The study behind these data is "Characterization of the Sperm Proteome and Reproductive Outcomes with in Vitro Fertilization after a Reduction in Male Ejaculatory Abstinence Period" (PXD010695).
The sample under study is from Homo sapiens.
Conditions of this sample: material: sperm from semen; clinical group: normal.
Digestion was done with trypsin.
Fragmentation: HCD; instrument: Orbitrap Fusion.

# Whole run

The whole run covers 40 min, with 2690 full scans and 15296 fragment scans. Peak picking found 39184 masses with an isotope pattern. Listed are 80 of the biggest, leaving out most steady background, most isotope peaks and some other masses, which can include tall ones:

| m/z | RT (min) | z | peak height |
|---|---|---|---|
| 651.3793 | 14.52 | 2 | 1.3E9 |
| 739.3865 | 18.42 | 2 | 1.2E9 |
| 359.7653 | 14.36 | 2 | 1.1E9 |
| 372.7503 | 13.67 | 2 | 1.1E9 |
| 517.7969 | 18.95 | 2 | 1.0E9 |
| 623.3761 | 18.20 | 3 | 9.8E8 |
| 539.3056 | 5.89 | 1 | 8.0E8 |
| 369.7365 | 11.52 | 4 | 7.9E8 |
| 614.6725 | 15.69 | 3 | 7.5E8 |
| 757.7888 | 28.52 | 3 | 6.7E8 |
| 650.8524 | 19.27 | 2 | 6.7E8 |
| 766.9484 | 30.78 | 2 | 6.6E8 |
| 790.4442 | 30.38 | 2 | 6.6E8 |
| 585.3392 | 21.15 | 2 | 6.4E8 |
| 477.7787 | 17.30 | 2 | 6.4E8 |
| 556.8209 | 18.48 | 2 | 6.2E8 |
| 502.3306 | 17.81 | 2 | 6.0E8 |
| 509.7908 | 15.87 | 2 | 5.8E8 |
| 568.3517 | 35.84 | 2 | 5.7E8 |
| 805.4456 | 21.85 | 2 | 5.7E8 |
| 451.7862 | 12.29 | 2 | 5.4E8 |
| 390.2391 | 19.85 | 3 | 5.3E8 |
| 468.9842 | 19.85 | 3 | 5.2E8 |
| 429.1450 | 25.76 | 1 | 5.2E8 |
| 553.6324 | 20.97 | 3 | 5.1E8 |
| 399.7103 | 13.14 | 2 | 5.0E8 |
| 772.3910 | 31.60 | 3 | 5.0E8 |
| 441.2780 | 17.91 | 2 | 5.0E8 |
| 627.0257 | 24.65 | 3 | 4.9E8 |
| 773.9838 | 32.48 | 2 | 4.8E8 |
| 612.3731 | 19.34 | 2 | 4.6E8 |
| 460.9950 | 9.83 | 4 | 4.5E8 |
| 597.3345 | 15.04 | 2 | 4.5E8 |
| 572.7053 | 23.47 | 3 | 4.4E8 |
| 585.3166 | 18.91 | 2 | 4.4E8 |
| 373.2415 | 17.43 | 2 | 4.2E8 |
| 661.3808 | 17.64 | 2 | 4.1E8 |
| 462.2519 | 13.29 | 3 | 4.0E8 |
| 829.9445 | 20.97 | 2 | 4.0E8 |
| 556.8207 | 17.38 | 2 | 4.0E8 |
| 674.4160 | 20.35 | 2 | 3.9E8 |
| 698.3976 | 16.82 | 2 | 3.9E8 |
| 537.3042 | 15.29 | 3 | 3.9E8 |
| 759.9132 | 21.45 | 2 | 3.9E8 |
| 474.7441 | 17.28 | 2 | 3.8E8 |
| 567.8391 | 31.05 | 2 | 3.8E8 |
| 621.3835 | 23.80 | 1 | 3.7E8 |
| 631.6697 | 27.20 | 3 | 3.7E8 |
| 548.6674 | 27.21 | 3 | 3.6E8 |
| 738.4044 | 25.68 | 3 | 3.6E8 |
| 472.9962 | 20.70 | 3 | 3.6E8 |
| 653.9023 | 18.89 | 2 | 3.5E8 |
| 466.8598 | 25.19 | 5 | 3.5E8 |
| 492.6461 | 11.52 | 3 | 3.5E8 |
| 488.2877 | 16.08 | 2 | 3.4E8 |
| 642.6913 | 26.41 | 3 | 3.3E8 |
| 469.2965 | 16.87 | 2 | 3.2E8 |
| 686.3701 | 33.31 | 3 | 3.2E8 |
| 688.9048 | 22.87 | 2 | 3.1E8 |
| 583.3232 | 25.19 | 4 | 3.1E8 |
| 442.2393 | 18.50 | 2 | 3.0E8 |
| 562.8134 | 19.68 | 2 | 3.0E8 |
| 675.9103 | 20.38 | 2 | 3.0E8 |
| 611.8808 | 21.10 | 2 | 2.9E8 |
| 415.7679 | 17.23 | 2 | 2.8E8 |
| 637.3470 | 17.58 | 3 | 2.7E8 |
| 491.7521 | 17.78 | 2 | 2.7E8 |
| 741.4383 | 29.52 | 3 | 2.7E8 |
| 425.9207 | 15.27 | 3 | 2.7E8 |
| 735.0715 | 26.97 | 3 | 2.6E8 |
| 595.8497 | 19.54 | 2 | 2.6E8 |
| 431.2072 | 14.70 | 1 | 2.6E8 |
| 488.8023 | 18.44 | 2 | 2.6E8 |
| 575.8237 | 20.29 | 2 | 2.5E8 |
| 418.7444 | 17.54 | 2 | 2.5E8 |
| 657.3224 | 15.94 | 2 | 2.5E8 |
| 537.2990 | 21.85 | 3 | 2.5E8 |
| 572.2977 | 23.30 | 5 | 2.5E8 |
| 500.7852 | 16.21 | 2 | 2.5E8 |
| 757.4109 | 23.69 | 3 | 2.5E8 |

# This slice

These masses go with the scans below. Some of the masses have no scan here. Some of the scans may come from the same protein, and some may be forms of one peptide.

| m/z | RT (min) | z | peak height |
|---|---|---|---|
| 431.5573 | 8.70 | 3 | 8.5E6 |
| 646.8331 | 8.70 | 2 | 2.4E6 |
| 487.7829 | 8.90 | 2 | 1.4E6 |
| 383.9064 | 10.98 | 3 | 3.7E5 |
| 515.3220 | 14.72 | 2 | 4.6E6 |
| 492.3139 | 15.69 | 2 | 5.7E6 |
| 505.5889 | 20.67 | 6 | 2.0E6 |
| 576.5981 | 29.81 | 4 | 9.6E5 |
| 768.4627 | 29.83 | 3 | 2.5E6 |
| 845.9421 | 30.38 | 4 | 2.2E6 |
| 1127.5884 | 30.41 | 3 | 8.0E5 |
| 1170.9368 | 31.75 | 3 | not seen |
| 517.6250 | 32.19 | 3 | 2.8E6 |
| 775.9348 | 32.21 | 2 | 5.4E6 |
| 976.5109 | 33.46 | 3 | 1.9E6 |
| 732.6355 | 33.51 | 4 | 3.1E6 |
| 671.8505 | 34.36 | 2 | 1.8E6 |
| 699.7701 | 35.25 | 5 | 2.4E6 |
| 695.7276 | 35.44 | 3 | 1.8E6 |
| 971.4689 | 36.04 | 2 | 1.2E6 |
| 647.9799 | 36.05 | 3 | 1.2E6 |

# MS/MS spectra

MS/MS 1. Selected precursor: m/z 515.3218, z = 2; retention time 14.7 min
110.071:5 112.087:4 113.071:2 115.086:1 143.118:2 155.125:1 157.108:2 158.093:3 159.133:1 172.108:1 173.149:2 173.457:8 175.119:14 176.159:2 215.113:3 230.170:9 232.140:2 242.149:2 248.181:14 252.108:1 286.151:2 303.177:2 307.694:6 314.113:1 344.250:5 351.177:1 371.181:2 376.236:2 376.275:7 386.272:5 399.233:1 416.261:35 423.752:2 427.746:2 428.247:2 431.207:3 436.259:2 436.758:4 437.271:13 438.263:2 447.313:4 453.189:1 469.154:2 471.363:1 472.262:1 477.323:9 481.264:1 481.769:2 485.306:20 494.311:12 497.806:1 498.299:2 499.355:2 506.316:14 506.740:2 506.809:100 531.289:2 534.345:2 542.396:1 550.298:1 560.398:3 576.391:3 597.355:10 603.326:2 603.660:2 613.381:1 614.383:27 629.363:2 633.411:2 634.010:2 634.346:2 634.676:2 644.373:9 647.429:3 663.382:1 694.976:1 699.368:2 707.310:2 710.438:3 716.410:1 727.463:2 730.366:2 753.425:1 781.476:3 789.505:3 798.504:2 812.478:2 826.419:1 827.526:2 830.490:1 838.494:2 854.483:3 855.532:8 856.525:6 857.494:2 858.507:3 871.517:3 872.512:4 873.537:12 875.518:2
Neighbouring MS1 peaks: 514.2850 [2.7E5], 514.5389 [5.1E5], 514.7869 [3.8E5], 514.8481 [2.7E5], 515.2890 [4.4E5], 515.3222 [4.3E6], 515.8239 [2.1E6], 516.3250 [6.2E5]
Fragment matches:
* 506.809 = precursor-NH3++
* 416.261 = y4
* 614.383 = b3
* 175.119 = y1
* 506.316 = precursor-H2O++
* 597.355 = b3-NH3
* 644.373 = y6
* 230.170 = intact tag
* 855.532 = b6
* 386.272 = b1
* 112.087 = R-NH3 immonium
* 158.093 = y1-NH3
* 215.113 = y2-NH3
* 781.476 = b5-NH3
* 710.438 = b4-NH3
* 157.108 = y1-H2O
* 798.504 = b5
* 531.289 = y5
* 242.149 = internal LAG
* 303.177 = y3
* 232.140 = y2
* 827.526 = a6
* 838.494 = b6-NH3
* 499.355 = b2
* 286.151 = y3-NH3
* 727.463 = b4
* 399.233 = y4-NH3
* 471.363 = a2
First choice: [TMT6plex]-RLDLAGR
Conf.: low, 40%
Other possibilities: [TMT6plex]-RIDIAGR [low, 40%]; [TMT6plex]-RLDIAGR [very low, 15%]
The sequence fits with Ile and with Leu.
Source protein: Actin, cytoplasmic 2 (ACTG1, P63261) (or a close relative)

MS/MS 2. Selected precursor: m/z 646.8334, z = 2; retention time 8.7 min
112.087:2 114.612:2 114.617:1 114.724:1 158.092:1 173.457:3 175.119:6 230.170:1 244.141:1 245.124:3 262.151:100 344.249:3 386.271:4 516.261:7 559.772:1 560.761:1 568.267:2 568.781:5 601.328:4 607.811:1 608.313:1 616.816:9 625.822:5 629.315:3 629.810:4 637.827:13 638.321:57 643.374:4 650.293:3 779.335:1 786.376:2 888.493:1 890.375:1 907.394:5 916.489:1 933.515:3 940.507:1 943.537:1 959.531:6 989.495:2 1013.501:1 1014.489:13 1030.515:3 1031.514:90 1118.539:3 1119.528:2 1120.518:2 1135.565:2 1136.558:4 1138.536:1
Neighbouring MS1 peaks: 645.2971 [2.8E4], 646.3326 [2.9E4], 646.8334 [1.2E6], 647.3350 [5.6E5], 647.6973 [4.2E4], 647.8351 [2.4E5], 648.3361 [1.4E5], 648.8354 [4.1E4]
Fragment matches:
* 262.151 = y2
* 1031.514 = b6
* 638.321 = precursor-NH3++
* 1014.489 = b6-NH3
* 637.827 = precursor-H2O++
* 516.261 = b6++
* 175.119 = y1
* 907.394 = y7
* 386.271 = b1
* 643.374 = b3
* 650.293 = y5
* 1118.539 = b7
* 245.124 = y2-NH3
* 112.087 = R-NH3 immonium
* 786.376 = b4-NH3
* 244.141 = y2-H2O
* 1013.501 = b6-H2O
* 230.170 = intact tag
* 888.493 = a5
* 158.092 = y1-NH3
* 779.335 = y6
* 916.489 = b5
* 559.772 = b7++
* 890.375 = y7-NH3
First choice: [TMT6plex]-RQEC[Carbamidomethyl]LDSR
Conf.: very high, 99%
Other possibilities: nothing close
Source protein: Proteasome subunit alpha type-1 (PSMA1, P25786)

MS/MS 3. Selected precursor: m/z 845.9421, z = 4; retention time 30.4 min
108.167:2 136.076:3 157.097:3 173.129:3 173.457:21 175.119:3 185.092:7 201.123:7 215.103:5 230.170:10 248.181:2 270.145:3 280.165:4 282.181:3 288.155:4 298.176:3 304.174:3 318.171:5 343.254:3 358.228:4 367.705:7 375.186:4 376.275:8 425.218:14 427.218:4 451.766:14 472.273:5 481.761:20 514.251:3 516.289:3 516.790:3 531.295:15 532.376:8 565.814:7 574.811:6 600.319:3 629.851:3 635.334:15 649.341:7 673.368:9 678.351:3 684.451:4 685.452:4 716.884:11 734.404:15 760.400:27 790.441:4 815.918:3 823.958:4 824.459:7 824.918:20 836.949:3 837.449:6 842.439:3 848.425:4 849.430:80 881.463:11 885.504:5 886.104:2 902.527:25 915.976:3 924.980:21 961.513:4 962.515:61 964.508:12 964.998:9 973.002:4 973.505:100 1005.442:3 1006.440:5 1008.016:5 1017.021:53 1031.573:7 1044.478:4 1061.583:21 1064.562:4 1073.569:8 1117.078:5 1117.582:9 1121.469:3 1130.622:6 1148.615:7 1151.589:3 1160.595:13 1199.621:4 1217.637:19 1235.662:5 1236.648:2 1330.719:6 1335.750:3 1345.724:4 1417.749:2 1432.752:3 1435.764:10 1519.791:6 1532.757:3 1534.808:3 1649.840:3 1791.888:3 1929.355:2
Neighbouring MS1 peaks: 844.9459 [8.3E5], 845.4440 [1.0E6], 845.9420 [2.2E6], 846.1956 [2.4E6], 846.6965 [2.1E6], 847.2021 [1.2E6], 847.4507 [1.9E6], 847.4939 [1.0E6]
Fragment matches:
* 973.505 = y16++
* 849.430 = b5
* 962.515 = b6
* 1017.021 = y17++
* 760.400 = y12++
* 902.527 = y6
* 1061.583 = b7
* 924.980 = y15++
* 824.918 = y13++
* 1217.637 = b9-H2O
* 635.334 = b3
* 734.404 = b4
* 451.766 = y6++
* 1160.595 = y20++
* 964.508 = y16-H2O++
* 881.463 = y14++
* 716.884 = y11++
* 230.170 = intact tag
* 1435.764 = b11
* 673.368 = y10++
* 1117.582 = y19++ M+1
* 964.998 = y16-NH3++
* 532.376 = y2
* 376.275 = y1
* 1073.569 = y18++
* 1031.573 = y7
* 649.341 = y16+++
* 1148.615 = b8
* 185.092 = internal SP
* 201.123 = internal SL
* 1519.791 = y12
* 1330.719 = b10-H2O
* 885.504 = y6-NH3
* 1117.078 = y19++
* 215.103 = internal VD
* 472.273 = b2
* 1008.016 = y17-H2O++
* 427.218 = internal PSLE
* 288.155 = internal SSL
* 1345.724 = y10
* 375.186 = internal SSLS
* 280.165 = internal LSP-H2O
* 1064.562 = y18-H2O++
* 358.228 = b1
* 136.076 = Y immonium
* 516.790 = y7++ M+1
* 815.918 = y13-H2O++
* 1151.589 = y20-H2O++
* 157.097 = internal SP-CO
* 173.129 = internal SL-CO
* 915.976 = y15-H2O++
* 298.176 = internal LSP
* 270.145 = internal SSL-H2O
* 678.351 = y17+++
* 516.289 = y7++
* 629.851 = y9++
* 1432.752 = y11
* 514.251 = internal PSLES
* 1417.749 = b11-H2O
First choice: [TMT6plex]-QNYVDLVSSLSPSLESSSQVEPGTDRK[TMT6plex]
Conf.: very high, 99%
Other possibilities: nothing close
Source protein: Enoyl-CoA delta isomerase 2 (ECI2, O75521)

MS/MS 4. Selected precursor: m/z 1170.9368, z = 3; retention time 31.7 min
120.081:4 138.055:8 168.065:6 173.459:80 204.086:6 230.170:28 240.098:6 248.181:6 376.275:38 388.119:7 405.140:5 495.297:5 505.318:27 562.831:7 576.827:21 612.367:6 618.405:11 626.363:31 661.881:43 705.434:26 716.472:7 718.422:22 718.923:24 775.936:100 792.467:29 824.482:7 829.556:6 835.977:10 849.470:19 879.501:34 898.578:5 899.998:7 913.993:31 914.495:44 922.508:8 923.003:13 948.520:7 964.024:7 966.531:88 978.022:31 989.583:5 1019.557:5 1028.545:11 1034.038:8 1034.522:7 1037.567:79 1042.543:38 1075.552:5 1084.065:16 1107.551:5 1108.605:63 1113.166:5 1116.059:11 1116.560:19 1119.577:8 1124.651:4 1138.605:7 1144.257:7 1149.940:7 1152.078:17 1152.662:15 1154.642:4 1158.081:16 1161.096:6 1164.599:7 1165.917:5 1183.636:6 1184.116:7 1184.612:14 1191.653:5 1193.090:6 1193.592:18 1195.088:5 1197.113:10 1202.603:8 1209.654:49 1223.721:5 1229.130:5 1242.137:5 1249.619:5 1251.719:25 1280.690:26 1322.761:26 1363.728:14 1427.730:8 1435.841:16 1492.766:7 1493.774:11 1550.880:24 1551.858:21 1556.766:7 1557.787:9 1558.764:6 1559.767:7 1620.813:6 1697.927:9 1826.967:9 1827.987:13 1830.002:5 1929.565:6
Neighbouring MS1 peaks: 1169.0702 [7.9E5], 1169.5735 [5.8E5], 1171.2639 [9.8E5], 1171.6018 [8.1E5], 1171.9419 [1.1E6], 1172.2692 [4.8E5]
Fragment matches:
* 775.936 = b9++
* 966.531 = y7
* 1037.567 = y8
* 1108.605 = y9
* 1209.654 = y10
* 914.495 = b11++ M+1
* 661.881 = b7++
* 1042.543 = b13++
* 376.275 = y1
* 879.501 = y6
* 978.022 = b12++
* 626.363 = b6++
* 913.993 = b11++
* 792.467 = y5
* 230.170 = intact tag
* 505.318 = y2
* 1280.690 = y11
* 1322.761 = b7
* 705.434 = y4
* 1251.719 = b6
* 1550.880 = b9
* 718.923 = b8++ M+1
* 718.422 = b8++
* 576.827 = b5++
* 1116.560 = b14++ M+1
* 849.470 = b10++
* 1193.592 = b16-NH3++
* 1435.841 = b8
* 1363.728 = y12-CH4SO
* 1116.059 = b14++
* 1493.774 = y13-CH4SO M+1
* 618.405 = y3
* 1697.927 = b10
* 1826.967 = b11
* 1034.038 = b13-NH3++
* 1427.730 = y12
* 716.472 = b2
* 1492.766 = y13-CH4SO
* 1556.766 = y13
* 948.520 = y7-H2O
* 1559.767 = b24-NH3++
* 829.556 = b3
* 1193.090 = b16-H2O++
* 1019.557 = y8-H2O
* 989.583 = b4
* 495.297 = b4++
* 1107.551 = b14-NH3++
* 1191.653 = y10-H2O
* 1223.721 = a6
* 120.081 = F immonium
First choice: [TMT6plex]-EK[TMT6plex]LC[Carbamidomethyl]YVALDFEQEM[Oxidation]ATAASSSSLEK[TMT6plex]
Conf.: very high, 98%
Other possibilities: nothing close
Source protein: Actin, cytoplasmic 2 (ACTG1, P63261) (or a close relative)

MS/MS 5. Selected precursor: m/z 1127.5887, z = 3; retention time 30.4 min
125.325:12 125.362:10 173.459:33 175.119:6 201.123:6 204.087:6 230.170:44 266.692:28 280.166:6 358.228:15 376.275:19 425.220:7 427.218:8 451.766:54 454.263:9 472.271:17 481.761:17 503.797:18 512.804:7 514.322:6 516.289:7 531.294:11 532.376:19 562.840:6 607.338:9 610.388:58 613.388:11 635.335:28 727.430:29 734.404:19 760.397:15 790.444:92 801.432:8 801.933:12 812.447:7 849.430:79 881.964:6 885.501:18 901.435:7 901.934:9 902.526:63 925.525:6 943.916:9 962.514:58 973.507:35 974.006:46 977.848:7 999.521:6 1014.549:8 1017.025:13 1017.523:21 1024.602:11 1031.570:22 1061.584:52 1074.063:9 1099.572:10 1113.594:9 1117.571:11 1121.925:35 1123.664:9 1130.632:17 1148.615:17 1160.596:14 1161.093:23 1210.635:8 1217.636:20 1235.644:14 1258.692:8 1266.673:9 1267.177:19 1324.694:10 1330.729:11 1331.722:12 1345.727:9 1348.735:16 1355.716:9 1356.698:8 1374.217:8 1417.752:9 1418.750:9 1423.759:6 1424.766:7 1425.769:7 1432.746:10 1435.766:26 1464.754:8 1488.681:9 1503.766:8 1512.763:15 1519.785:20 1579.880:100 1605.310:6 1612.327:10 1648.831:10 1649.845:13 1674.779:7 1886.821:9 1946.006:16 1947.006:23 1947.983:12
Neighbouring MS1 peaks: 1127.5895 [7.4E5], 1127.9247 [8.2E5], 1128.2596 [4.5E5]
The same neutral mass as scan 3, at another charge and at about the same time. Shared peaks include that scan's y7++, y10, y11, y12, y12++, y16++, y17++ and y20++.
Fragment matches:
* 849.430 = b5
* 902.526 = y6
* 962.514 = b6
* 451.766 = y6++
* 1061.584 = b7
* 974.006 = y16++ M+1
* 230.170 = intact tag
* 1121.925 = precursor-NH3+++
* 973.507 = y16++
* 635.335 = b3
* 266.692 = y2++
* 1435.766 = b11
* 1161.093 = y20++ M+1
* 1947.006 = y16 M+1
* 1031.570 = y7
* 1017.523 = y17++ M+1
* 1519.785 = y12
* 1217.636 = b9-H2O
* 734.404 = b4
* 1267.177 = y22++ M+1
* 376.275 = y1
* 532.376 = y2
* 885.501 = y6-NH3
* 1148.615 = b8
* 1130.632 = y8
* 472.271 = b2
* 1348.735 = b10
* 1946.006 = y16
* 760.397 = y12++
* 358.228 = b1
* 1160.596 = y20++
* 1235.644 = b9
* 1017.025 = y17++
* 1649.845 = y13 M+1
* 1331.722 = b10-H2O M+1
* 1330.729 = b10-H2O
* 1648.831 = y13
* 1432.746 = y11
* 607.338 = a3
* 1345.727 = y10
* 1266.673 = y22++
* 454.263 = b2-H2O
* 1418.750 = b11-NH3
* 1417.752 = b11-H2O
* 1258.692 = y9
* 427.218 = internal PSLE
* 1503.766 = y26-NH3++
* 1014.549 = y7-NH3
* 516.289 = y7++
* 201.123 = internal SL
First choice: [TMT6plex]-QNYVDLVSSLSPSLESSSQVEPGTDRK[TMT6plex]
Conf.: very high, 99%
Other possibilities: nothing close
Source protein: Enoyl-CoA delta isomerase 2 (ECI2, O75521)

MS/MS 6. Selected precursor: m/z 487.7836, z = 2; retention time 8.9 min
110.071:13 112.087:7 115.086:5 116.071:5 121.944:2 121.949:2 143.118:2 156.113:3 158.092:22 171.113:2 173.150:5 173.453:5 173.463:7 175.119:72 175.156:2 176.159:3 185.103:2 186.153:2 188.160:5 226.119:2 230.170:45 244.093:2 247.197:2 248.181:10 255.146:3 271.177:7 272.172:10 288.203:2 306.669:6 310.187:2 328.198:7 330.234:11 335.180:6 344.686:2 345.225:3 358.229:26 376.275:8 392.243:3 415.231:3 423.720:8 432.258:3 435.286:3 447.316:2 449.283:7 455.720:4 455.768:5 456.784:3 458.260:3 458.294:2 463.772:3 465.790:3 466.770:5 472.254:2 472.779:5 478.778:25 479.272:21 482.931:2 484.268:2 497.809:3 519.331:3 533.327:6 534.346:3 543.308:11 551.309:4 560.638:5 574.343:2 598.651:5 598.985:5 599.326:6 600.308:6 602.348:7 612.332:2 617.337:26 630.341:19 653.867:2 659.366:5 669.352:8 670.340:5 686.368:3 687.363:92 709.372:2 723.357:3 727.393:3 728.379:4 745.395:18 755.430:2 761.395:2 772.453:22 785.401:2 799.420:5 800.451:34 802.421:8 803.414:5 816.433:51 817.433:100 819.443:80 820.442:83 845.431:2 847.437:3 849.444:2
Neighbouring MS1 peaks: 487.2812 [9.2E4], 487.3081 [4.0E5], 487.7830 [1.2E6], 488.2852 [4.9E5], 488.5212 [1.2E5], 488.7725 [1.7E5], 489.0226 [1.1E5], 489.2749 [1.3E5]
Fragment matches:
* 687.363 = b5
* 175.119 = y1
* 230.170 = intact tag
* 800.451 = b6
* 617.337 = y6
* 358.229 = b1
* 478.778 = precursor-H2O++
* 158.092 = y1-NH3
* 772.453 = a6
* 479.272 = precursor-NH3++
* 630.341 = b4
* 330.234 = a1
* 543.308 = b3
* 669.352 = b5-H2O
* 328.198 = y3-NH3
* 112.087 = R-NH3 immonium
* 271.177 = y2-NH3
* 602.348 = a4
* 599.326 = y6-H2O
* 600.308 = y6-NH3
* 670.340 = b5-NH3
* 659.366 = a5
* 432.258 = y4
* 415.231 = y4-NH3
* 345.225 = y3
* 458.294 = a2
* 288.203 = y2
* 472.254 = y5-NH3
* 612.332 = b4-H2O
First choice: [TMT6plex]-QQGSGLR
Conf.: very high, 98%
Other possibilities: nothing close
Source protein: Protein phosphatase 1F (PPM1F, P49593)

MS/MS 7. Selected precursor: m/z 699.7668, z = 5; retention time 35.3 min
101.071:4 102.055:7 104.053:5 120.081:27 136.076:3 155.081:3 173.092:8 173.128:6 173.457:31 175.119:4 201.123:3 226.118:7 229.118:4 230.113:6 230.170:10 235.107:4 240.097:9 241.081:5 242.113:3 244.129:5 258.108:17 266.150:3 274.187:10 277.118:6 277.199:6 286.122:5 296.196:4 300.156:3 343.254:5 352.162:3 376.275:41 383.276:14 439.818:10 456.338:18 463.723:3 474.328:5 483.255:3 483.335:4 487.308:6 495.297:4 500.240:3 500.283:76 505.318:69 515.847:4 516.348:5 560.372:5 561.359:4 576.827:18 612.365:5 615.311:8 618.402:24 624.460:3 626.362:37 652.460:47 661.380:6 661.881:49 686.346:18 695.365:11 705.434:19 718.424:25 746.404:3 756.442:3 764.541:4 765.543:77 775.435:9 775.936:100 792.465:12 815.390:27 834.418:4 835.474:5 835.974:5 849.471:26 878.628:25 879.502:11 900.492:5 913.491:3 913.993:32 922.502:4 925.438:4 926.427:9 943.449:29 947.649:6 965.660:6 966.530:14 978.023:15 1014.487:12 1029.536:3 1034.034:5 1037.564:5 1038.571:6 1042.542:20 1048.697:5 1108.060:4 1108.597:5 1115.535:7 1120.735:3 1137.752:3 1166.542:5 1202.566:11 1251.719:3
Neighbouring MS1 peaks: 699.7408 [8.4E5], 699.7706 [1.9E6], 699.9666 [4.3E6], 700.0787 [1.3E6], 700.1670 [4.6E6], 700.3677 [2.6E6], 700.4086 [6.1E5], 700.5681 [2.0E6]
Compared with scan 4, the neutral mass is about 15.99 Da lighter. Recurring here: that scan's y2, y3, y4, y5, y6, y7, y8 and y9. Moved by the same mass, divided by the ion's charge: scan 4's b14++ to 1108.060.
Fragment matches:
* 775.936 = b9++
* 505.318 = y2
* 661.881 = b7++
* 376.275 = y1
* 626.362 = b6++
* 913.993 = b11++
* 120.081 = F immonium
* 849.471 = b10++
* 718.424 = b8++
* 618.402 = y3
* 1042.542 = b13++
* 705.434 = y4
* 576.827 = b5++
* 258.108 = internal EQ
* 978.023 = b12++
* 966.530 = y7
* 792.465 = y5
* 879.502 = y6
* 230.170 = intact tag
* 240.097 = internal EQ-H2O
* 775.435 = y5-NH3
* 173.092 = internal AT
* 102.055 = E immonium
* 226.118 = internal ATA-H2O
* 277.118 = internal FE
* 230.113 = internal AAS
* 487.308 = y2-H2O
* 173.128 = internal SL-CO
* 1038.571 = y8 M+1
* 1037.564 = y8
* 1108.597 = y9
* 244.129 = internal ATA
* 1034.034 = b13-NH3++
* 104.053 = M immonium
* 495.297 = b4++
* 1108.060 = b14++
* 101.071 = Q immonium
* 229.118 = internal LD
* 201.123 = internal SL
* 300.156 = internal ALD
* 155.081 = internal AT-H2O
* 1251.719 = b6
* 136.076 = Y immonium
First choice: [TMT6plex]-EK[TMT6plex]LC[Carbamidomethyl]YVALDFEQEMATAASSSSLEK[TMT6plex]
Conf.: very high, 99%
Other possibilities: nothing close
Source protein: Actin, cytoplasmic 2 (ACTG1, P63261) (or a close relative)

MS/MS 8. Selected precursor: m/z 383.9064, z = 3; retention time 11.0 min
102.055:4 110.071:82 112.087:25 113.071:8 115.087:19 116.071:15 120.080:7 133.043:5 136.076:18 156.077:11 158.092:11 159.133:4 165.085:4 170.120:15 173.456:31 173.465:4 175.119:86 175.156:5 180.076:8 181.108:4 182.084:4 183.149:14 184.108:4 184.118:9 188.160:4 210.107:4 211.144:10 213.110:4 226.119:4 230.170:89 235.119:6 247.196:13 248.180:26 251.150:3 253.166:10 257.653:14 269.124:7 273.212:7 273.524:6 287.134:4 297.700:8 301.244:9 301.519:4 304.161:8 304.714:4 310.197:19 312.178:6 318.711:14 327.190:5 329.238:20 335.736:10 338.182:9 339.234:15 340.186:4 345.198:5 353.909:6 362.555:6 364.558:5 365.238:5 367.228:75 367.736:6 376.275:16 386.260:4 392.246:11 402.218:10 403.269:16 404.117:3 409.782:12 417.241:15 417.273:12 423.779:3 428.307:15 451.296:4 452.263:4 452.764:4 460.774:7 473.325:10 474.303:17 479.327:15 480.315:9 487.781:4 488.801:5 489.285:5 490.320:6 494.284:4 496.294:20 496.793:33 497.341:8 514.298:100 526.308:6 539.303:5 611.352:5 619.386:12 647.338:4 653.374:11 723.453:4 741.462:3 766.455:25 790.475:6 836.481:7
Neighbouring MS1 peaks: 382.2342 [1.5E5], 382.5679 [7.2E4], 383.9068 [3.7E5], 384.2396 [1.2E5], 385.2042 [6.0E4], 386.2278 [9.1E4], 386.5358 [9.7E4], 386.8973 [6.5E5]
Fragment matches:
* 514.298 = y4
* 230.170 = intact tag
* 175.119 = y1
* 110.071 = H immonium
* 367.228 = b1
* 766.455 = y6-NH3
* 112.087 = R-NH3 immonium
* 310.197 = b3-NH3++
* 339.234 = a1
* 257.653 = y4++
* 183.149 = internal PL-CO
* 318.711 = b3++
* 619.386 = b3-NH3
* 158.092 = y1-NH3
* 653.374 = y5-NH3
* 392.246 = y6++
* 211.144 = internal PL
* 184.118 = b1++
* 480.315 = b2
* 304.161 = y2
* 327.190 = y5-NH3++
* 102.055 = E immonium
* 287.134 = y2-NH3
* 340.186 = internal PLE
* 423.779 = b5++
First choice: [TMT6plex]-HLRPLER
Conf.: very high, 99%
Other possibilities: nothing close
Source protein: E3 ubiquitin-protein ligase TRIM47 (TRIM47, Q96LD4)

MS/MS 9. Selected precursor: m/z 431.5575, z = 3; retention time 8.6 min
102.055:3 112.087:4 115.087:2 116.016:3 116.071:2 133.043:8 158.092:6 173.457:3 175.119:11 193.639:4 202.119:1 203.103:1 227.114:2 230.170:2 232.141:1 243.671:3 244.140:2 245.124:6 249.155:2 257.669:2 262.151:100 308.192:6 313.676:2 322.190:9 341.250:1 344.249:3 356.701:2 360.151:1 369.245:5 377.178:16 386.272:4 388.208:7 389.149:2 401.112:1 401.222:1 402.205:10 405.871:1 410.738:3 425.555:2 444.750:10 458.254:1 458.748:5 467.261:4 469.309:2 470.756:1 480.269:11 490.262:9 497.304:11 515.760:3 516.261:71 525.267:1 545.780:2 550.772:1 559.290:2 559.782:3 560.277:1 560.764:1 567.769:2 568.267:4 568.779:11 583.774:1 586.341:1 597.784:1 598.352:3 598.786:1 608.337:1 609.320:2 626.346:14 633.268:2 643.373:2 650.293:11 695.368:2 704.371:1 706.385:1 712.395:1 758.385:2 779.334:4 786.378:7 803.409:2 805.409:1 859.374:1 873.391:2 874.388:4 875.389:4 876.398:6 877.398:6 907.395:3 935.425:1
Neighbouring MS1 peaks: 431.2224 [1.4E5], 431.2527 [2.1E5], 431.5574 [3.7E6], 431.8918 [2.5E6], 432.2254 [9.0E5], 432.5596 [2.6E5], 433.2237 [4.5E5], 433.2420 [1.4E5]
Same neutral mass as scan 2, at another charge and at about the same time. Recurring here: that scan's b3, b6++, b7++, y1, y2, y5, y6 and y7.
Fragment matches:
* 262.151 = y2
* 516.261 = b6++
* 377.178 = y3
* 626.346 = b3-NH3
* 497.304 = b2-NH3
* 175.119 = y1
* 650.293 = y5
* 402.205 = b4++
* 490.262 = y4
* 322.190 = b3++
* 133.043 = C(cam) immonium
* 786.378 = b4-NH3
* 245.124 = y2-NH3
* 158.092 = y1-NH3
* 458.748 = b5++
* 386.272 = b1
* 193.639 = b1++
* 112.087 = R-NH3 immonium
* 779.334 = y6
* 102.055 = E immonium
* 559.782 = b7++
* 907.395 = y7
* 643.373 = b3
* 425.555 = precursor-H2O+++
* 244.140 = y2-H2O
* 257.669 = b2++
* 249.155 = b2-NH3++
* 313.676 = b3-NH3++
* 230.170 = intact tag
* 633.268 = y5-NH3
* 803.409 = b4
* 389.149 = internal C[Carbamidomethyl]LD
* 550.772 = b7-H2O++
* 360.151 = y3-NH3
First choice: [TMT6plex]-RQEC[Carbamidomethyl]LDSR
Conf.: very high, 99%
Other possibilities: nothing close
Source protein: Proteasome subunit alpha type-1 (PSMA1, P25786)

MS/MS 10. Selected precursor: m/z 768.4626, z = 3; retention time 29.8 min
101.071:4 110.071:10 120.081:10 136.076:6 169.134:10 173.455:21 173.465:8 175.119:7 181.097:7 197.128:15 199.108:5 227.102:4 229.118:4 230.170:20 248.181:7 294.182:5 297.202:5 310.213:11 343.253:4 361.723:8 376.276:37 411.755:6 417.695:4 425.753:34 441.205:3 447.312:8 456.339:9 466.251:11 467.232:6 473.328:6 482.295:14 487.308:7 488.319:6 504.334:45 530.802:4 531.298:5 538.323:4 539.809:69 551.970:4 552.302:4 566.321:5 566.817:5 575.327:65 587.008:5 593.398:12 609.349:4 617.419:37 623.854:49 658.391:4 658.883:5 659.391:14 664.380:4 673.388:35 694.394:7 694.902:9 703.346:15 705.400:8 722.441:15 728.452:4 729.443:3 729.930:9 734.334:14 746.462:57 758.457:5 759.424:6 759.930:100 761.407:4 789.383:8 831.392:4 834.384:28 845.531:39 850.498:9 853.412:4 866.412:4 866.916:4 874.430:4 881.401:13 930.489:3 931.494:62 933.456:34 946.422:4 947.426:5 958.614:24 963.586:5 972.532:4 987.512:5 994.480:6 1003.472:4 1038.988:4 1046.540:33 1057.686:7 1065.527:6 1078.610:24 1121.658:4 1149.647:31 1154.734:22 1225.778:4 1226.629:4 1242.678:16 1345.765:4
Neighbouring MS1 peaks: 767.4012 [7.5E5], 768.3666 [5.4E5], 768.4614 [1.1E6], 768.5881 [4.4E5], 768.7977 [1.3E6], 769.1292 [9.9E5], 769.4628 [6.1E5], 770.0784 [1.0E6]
Fragment matches:
* 539.809 = b7++
* 575.327 = b8++
* 746.462 = y4
* 623.854 = b9++
* 504.334 = y2
* 845.531 = y5
* 617.419 = y3
* 376.276 = y1
* 673.388 = b10++
* 425.753 = b5++
* 1149.647 = b8
* 958.614 = y6
* 1078.610 = b7
* 1154.734 = y8
* 230.170 = intact tag
* 197.128 = internal PV
* 722.441 = b4
* 482.295 = b6++
* 593.398 = b3
* 310.213 = internal PVL
* 169.134 = internal PV-CO
* 110.071 = H immonium
* 850.498 = b5
* 456.339 = b2
* 729.930 = b11++
* 361.723 = b4++
* 1057.686 = y7
* 487.308 = y2-NH3
* 566.817 = b8-NH3++
* 566.321 = b8-H2O++
* 297.202 = b3++
* 963.586 = b6
* 531.298 = b7-NH3++
* 1121.658 = a8
* 728.452 = y4-H2O
* 229.118 = internal LD
* 343.253 = b1
* 1225.778 = y9
* 664.380 = b10-H2O++
* 538.323 = internal PVLVE
* 530.802 = b7-H2O++
* 1345.765 = b10
* 101.071 = Q immonium
First choice: [TMT6plex]-ILHEQLDAPVLVEIQK[TMT6plex]
Conf.: very high, 99%
Other possibilities: nothing close
Source protein: Regulator of G-protein signaling 22 (RGS22, Q8NE09)

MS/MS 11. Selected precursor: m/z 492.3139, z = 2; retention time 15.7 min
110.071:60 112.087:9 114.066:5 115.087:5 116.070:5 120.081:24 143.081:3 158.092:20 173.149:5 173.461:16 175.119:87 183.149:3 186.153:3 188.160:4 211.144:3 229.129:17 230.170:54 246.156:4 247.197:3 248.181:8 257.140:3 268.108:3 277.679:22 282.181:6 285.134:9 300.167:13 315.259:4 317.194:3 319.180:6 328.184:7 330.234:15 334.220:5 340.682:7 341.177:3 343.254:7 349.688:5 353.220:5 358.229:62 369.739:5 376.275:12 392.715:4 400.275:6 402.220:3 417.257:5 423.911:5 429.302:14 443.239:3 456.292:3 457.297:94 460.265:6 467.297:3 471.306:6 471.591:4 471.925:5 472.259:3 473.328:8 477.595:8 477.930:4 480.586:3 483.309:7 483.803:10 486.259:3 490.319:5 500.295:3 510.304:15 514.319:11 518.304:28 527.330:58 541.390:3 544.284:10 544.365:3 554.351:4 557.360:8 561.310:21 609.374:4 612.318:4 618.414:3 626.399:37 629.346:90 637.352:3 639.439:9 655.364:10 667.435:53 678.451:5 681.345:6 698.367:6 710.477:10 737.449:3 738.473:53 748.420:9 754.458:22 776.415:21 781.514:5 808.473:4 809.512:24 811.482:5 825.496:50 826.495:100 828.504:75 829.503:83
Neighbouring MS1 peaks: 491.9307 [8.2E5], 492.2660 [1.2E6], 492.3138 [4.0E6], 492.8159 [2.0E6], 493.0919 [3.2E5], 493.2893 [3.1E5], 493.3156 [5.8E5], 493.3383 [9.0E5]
Fragment matches:
* 457.297 = b2
* 175.119 = y1
* 358.229 = b1
* 527.330 = y5
* 230.170 = intact tag
* 667.435 = b4
* 738.473 = b5
* 626.399 = y6
* 809.512 = b6
* 158.092 = y1-NH3
* 229.129 = y2-NH3
* 330.234 = a1
* 510.304 = y5-NH3
* 429.302 = a2
* 300.167 = y3-NH3
* 483.803 = precursor-NH3++
* 710.477 = a5
* 639.439 = a4
* 112.087 = R-NH3 immonium
* 483.309 = precursor-H2O++
* 282.181 = internal PLA
* 781.514 = a6
* 353.220 = internal PLAA
* 246.156 = y2
* 609.374 = y6-NH3
* 554.351 = b3
* 317.194 = y3
First choice: [TMT6plex]-QVPLAAR
Conf.: very high, 99%
Other possibilities: nothing close
Source protein: Protein phosphatase 1F (PPM1F, P49593)

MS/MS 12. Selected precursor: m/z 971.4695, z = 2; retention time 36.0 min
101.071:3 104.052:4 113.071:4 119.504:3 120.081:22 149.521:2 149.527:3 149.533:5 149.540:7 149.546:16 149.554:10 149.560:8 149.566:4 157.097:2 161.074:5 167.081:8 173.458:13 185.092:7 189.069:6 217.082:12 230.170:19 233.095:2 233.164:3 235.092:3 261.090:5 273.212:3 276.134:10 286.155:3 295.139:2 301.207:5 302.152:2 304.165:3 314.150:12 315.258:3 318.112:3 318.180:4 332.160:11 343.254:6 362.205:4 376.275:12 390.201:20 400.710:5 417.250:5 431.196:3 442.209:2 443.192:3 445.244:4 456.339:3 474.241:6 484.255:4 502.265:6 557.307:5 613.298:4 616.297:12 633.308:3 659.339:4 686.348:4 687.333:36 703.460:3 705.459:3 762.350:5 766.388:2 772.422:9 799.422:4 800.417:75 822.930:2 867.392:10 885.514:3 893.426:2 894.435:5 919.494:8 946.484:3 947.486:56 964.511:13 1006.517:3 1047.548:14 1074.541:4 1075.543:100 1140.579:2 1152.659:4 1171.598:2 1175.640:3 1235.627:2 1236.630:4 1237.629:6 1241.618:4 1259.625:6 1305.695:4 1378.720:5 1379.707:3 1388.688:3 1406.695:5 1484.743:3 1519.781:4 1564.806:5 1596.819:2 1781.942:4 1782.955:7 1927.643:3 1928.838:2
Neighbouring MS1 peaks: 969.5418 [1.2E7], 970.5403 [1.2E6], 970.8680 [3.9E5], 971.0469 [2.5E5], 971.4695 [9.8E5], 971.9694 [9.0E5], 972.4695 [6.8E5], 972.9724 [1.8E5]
Fragment matches:
* 1075.543 = b7
* 800.417 = b5
* 947.486 = b6
* 687.333 = b4
* 120.081 = F immonium
* 390.201 = b1
* 230.170 = intact tag
* 1047.548 = a7
* 217.082 = y2-H2O
* 314.150 = internal PSF-H2O
* 616.297 = b3
* 332.160 = internal PSF
* 867.392 = y8
* 276.134 = internal FQ
* 772.422 = a5
* 167.081 = internal PS-H2O
* 919.494 = a6
* 185.092 = internal PS
* 189.069 = internal GM
* 1259.625 = b9
* 502.265 = internal PSFLG
* 1406.695 = b10
* 161.074 = internal GM-CO
* 261.090 = internal ME
* 104.052 = M immonium
* 659.339 = a4
* 686.348 = internal PEALFQ
* 1241.618 = b9-H2O
* 445.244 = internal PSFL
* 362.205 = a1
* 318.180 = internal FLG
* 1519.781 = b11
* 318.112 = internal GME
* 235.092 = y2
* 633.308 = internal PSFLGM
* 101.071 = Q immonium
* 1388.688 = b10-H2O
* 431.196 = internal LGME
* 233.095 = internal ME-CO
* 157.097 = internal PS-CO
* 302.152 = internal LGM
First choice: [TMT6plex]-C[Carbamidomethyl]PEALFQPSFLGMES
Conf.: very high, 99%
Other possibilities: nothing close
Source protein: Actin, cytoplasmic 2 (ACTG1, P63261) (or a close relative)

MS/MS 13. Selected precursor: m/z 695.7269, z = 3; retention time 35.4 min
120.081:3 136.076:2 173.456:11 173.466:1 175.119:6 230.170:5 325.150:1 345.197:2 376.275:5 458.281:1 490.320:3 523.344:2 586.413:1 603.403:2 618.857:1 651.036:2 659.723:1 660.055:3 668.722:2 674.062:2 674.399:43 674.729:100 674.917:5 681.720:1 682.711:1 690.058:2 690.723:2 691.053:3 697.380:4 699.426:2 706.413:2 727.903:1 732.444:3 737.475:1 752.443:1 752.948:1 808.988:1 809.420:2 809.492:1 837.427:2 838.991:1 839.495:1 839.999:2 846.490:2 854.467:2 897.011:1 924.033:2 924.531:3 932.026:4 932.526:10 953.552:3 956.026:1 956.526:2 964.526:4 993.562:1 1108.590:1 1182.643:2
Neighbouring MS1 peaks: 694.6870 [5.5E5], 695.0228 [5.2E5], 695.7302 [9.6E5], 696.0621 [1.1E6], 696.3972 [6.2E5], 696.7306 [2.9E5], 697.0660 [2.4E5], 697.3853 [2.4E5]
Fragment matches:
* 674.729 = precursor-CH4SO+++ M+1
* 674.399 = precursor-CH4SO+++
* 175.119 = y1
* 230.170 = intact tag
* 837.427 = b5
* 690.058 = precursor-NH3+++
* 345.197 = b1
* 136.076 = Y immonium
* 809.420 = a5
* 706.413 = y9++
* 956.526 = b12++ M+1
* 727.903 = b8++
* 956.026 = b12++
* 458.281 = b2
First choice: [TMT6plex]-DLTDYLM[Oxidation]K[TMT6plex]ILTER
Conf.: low, 55%
Other possibilities: nothing close
Source protein: Actin, cytoplasmic 2 (ACTG1, P63261) (or a close relative), if the peptide is right

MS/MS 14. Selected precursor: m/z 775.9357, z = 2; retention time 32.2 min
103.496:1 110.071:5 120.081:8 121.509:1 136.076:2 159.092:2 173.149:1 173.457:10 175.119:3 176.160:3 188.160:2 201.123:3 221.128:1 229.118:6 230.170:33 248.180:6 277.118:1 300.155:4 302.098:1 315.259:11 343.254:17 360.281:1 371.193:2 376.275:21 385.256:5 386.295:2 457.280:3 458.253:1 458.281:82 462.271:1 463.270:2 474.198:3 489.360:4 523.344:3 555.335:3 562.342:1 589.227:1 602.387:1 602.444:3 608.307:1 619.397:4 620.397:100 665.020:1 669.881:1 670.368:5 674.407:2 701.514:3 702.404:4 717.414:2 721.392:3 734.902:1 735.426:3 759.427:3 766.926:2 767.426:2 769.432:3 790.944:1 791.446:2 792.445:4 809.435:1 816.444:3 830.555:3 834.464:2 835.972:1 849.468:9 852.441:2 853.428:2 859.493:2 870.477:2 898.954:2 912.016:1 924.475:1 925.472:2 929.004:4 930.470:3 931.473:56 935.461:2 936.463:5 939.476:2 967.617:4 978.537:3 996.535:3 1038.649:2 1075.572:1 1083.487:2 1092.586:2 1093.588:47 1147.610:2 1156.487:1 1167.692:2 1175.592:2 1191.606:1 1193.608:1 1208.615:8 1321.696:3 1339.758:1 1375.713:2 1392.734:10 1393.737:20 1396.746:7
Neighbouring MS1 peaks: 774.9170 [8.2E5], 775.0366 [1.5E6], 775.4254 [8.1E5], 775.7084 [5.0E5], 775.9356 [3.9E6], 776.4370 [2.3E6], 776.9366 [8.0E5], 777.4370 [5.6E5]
Fragment matches:
* 620.397 = y3
* 458.281 = b2
* 931.473 = b7
* 1093.588 = y8
* 230.170 = intact tag
* 376.275 = y1
* 343.254 = b1
* 315.259 = a1
* 849.468 = y6
* 120.081 = F immonium
* 1208.615 = y9
* 792.445 = y5
* 702.404 = b4
* 996.535 = y7
* 555.335 = b3
* 474.198 = internal PFGGD
* 735.426 = y4
* 816.444 = b6
* 523.344 = y2
* 759.427 = b5
* 1175.592 = b9
* 674.407 = a4
* 767.426 = precursor-NH3++
* 766.926 = precursor-H2O++
* 717.414 = y4-H2O
* 1075.572 = y8-H2O
* 602.387 = y3-H2O
First choice: [TMT6plex]-IDPFGGDPFK[TMT6plex]
Conf.: very high, 99%
Other possibilities: nothing close
Source protein: Epidermal growth factor receptor substrate 15 (EPS15, P42566)

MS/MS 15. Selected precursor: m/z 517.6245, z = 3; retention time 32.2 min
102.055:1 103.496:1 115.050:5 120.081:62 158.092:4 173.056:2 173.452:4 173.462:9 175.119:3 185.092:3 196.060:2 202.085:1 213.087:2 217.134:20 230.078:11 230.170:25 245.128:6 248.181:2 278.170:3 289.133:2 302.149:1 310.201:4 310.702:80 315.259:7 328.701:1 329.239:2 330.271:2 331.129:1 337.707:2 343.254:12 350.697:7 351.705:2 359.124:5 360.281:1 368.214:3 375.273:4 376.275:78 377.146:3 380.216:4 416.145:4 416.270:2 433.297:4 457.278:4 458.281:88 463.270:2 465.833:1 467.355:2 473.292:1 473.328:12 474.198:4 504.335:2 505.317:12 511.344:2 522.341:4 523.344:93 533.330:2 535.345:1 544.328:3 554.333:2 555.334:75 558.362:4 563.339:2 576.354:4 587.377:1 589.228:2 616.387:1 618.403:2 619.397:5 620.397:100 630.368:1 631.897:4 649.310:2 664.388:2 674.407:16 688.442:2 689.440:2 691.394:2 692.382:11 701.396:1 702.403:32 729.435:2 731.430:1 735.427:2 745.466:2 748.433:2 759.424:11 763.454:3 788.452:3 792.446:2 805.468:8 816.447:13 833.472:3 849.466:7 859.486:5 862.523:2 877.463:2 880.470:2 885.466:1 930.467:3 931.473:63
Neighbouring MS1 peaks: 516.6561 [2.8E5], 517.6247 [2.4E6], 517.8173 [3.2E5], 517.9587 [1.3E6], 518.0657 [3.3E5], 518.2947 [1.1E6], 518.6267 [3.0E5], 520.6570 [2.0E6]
The same neutral mass as scan 14, in a different charge state and at about the same time. Shared peaks include that scan's b6, b7, y1, y2, y3, y4, y5 and y6.
Fragment matches:
* 620.397 = y3
* 523.344 = y2
* 458.281 = b2
* 310.702 = y3++
* 376.275 = y1
* 555.334 = b3
* 931.473 = b7
* 120.081 = F immonium
* 702.403 = b4
* 230.170 = intact tag
* 217.134 = internal PF-CO
* 674.407 = a4
* 816.447 = b6
* 343.254 = b1
* 230.078 = internal GGD
* 759.424 = b5
* 315.259 = a1
* 849.466 = y6
* 245.128 = internal PF
* 115.050 = internal GG
* 474.198 = internal PFGGD
* 788.452 = a6
* 368.214 = y4++
* 185.092 = internal DP-CO
* 377.146 = internal FGGD
* 735.427 = y4
* 173.056 = internal GD
* 792.446 = y5
* 213.087 = internal DP
* 302.149 = internal PFG
* 731.430 = a5
First choice: [TMT6plex]-IDPFGGDPFK[TMT6plex]
Conf.: very high, 99%
Other possibilities: nothing close
Source protein: Epidermal growth factor receptor substrate 15 (EPS15, P42566)

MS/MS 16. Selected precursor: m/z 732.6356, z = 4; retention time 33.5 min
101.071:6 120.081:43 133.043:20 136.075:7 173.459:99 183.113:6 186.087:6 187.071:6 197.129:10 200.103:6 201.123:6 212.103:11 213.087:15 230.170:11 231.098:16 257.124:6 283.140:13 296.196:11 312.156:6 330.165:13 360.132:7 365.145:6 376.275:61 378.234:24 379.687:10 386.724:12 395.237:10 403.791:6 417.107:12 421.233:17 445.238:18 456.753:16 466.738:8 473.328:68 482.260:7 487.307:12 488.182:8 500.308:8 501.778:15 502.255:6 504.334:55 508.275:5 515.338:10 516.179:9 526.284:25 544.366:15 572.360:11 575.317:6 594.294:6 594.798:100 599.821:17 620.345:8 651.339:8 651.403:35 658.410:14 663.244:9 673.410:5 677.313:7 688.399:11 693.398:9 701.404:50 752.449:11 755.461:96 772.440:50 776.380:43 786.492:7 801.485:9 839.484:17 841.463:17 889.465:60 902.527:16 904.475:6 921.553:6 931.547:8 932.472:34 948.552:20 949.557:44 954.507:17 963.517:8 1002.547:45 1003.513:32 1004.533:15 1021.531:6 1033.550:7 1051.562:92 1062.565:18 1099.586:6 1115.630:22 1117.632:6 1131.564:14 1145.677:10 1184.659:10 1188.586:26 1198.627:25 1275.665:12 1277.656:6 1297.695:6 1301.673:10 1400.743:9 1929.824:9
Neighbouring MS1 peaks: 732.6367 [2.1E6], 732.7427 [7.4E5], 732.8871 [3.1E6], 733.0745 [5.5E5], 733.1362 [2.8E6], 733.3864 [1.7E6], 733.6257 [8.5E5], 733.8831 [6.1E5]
Fragment matches:
* 1051.562 = y7
* 376.275 = y1
* 504.334 = y2
* 772.440 = b6
* 701.404 = b5
* 120.081 = F immonium
* 651.403 = y3
* 932.472 = b7
* 1003.513 = b8
* 1188.586 = b10
* 526.284 = y7++
* 1198.627 = y8
* 133.043 = C(cam) immonium
* 599.821 = y8++
* 839.484 = y5
* 954.507 = y6
* 544.366 = a4
* 1131.564 = b9
* 330.165 = internal VTE
* 487.307 = y2-NH3
* 752.449 = y4
* 572.360 = b4
* 230.170 = intact tag
* 1301.673 = b11
* 515.338 = b3
* 1400.743 = b12
* 1033.550 = y7-H2O
* 360.132 = internal C[Carbamidomethyl]AQ
* 904.475 = a7
* 1297.695 = y9
* 312.156 = internal VTE-H2O
* 101.071 = Q immonium
* 257.124 = internal AQG
* 673.410 = a5
First choice: [TMT6plex]-LTAGEAC[Carbamidomethyl]AQGLVTEVFPDSTFQK[TMT6plex]
Conf.: very high, 99%
Other possibilities: nothing close
Source protein: Enoyl-CoA delta isomerase 2 (ECI2, O75521)

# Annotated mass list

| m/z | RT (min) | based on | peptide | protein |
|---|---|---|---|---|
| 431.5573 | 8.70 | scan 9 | [TMT6plex]-RQEC[Carbamidomethyl]LDSR | PSMA1 |
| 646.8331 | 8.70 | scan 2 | [TMT6plex]-RQEC[Carbamidomethyl]LDSR | PSMA1 |
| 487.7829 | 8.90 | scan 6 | [TMT6plex]-QQGSGLR | PPM1F |
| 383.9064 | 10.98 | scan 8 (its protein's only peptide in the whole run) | [TMT6plex]-HLRPLER | TRIM47 (rests on one peptide) |
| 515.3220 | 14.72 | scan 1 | [TMT6plex]-RLDLAGR (I or L uncertain) | ACTG1 (or a close relative) |
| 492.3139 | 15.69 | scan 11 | [TMT6plex]-QVPLAAR | PPM1F |
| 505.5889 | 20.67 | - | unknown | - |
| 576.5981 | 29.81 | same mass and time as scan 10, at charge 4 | [TMT6plex]-ILHEQLDAPVLVEIQK[TMT6plex] | RGS22 |
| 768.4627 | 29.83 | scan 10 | [TMT6plex]-ILHEQLDAPVLVEIQK[TMT6plex] | RGS22 |
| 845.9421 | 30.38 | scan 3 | [TMT6plex]-QNYVDLVSSLSPSLESSSQVEPGTDRK[TMT6plex] | ECI2 |
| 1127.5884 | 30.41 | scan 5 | [TMT6plex]-QNYVDLVSSLSPSLESSSQVEPGTDRK[TMT6plex] | ECI2 |
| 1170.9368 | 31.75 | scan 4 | [TMT6plex]-EK[TMT6plex]LC[Carbamidomethyl]YVALDFEQEM[Oxidation]ATAASSSSLEK[TMT6plex] | ACTG1 (or a close relative) |
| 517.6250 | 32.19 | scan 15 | [TMT6plex]-IDPFGGDPFK[TMT6plex] | EPS15 |
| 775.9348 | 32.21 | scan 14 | [TMT6plex]-IDPFGGDPFK[TMT6plex] | EPS15 |
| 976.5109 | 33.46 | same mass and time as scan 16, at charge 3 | [TMT6plex]-LTAGEAC[Carbamidomethyl]AQGLVTEVFPDSTFQK[TMT6plex] | ECI2 |
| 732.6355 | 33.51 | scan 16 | [TMT6plex]-LTAGEAC[Carbamidomethyl]AQGLVTEVFPDSTFQK[TMT6plex] | ECI2 |
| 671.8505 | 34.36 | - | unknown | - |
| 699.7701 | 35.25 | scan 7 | [TMT6plex]-EK[TMT6plex]LC[Carbamidomethyl]YVALDFEQEMATAASSSSLEK[TMT6plex] | ACTG1 (or a close relative) |
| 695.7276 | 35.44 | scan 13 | [TMT6plex]-DLTDYLM[Oxidation]K[TMT6plex]ILTER (uncertain) | ACTG1 (or a close relative), if the peptide is right |
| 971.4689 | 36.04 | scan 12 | [TMT6plex]-C[Carbamidomethyl]PEALFQPSFLGMES | ACTG1 (or a close relative) |
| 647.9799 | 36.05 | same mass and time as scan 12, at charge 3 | [TMT6plex]-C[Carbamidomethyl]PEALFQPSFLGMES | ACTG1 (or a close relative) |

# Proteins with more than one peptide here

- Scans 1, 4, 7 and 12: 3 peptides of Actin, cytoplasmic 2 (ACTG1, P63261). These scans cover residues 177-183, 214-238 and 257-271 of its 375 residues. Each could also come from a close relative. Scan 13 may belong here too.
- Scans 3, 5 and 16: 2 peptides of Enoyl-CoA delta isomerase 2 (ECI2, O75521). These scans cover residues 109-135 and 306-328 of its 394 residues.
- Scans 6 and 11: 2 peptides of Protein phosphatase 1F (PPM1F, P49593). These scans cover residues 143-149 and 382-388 of its 454 residues.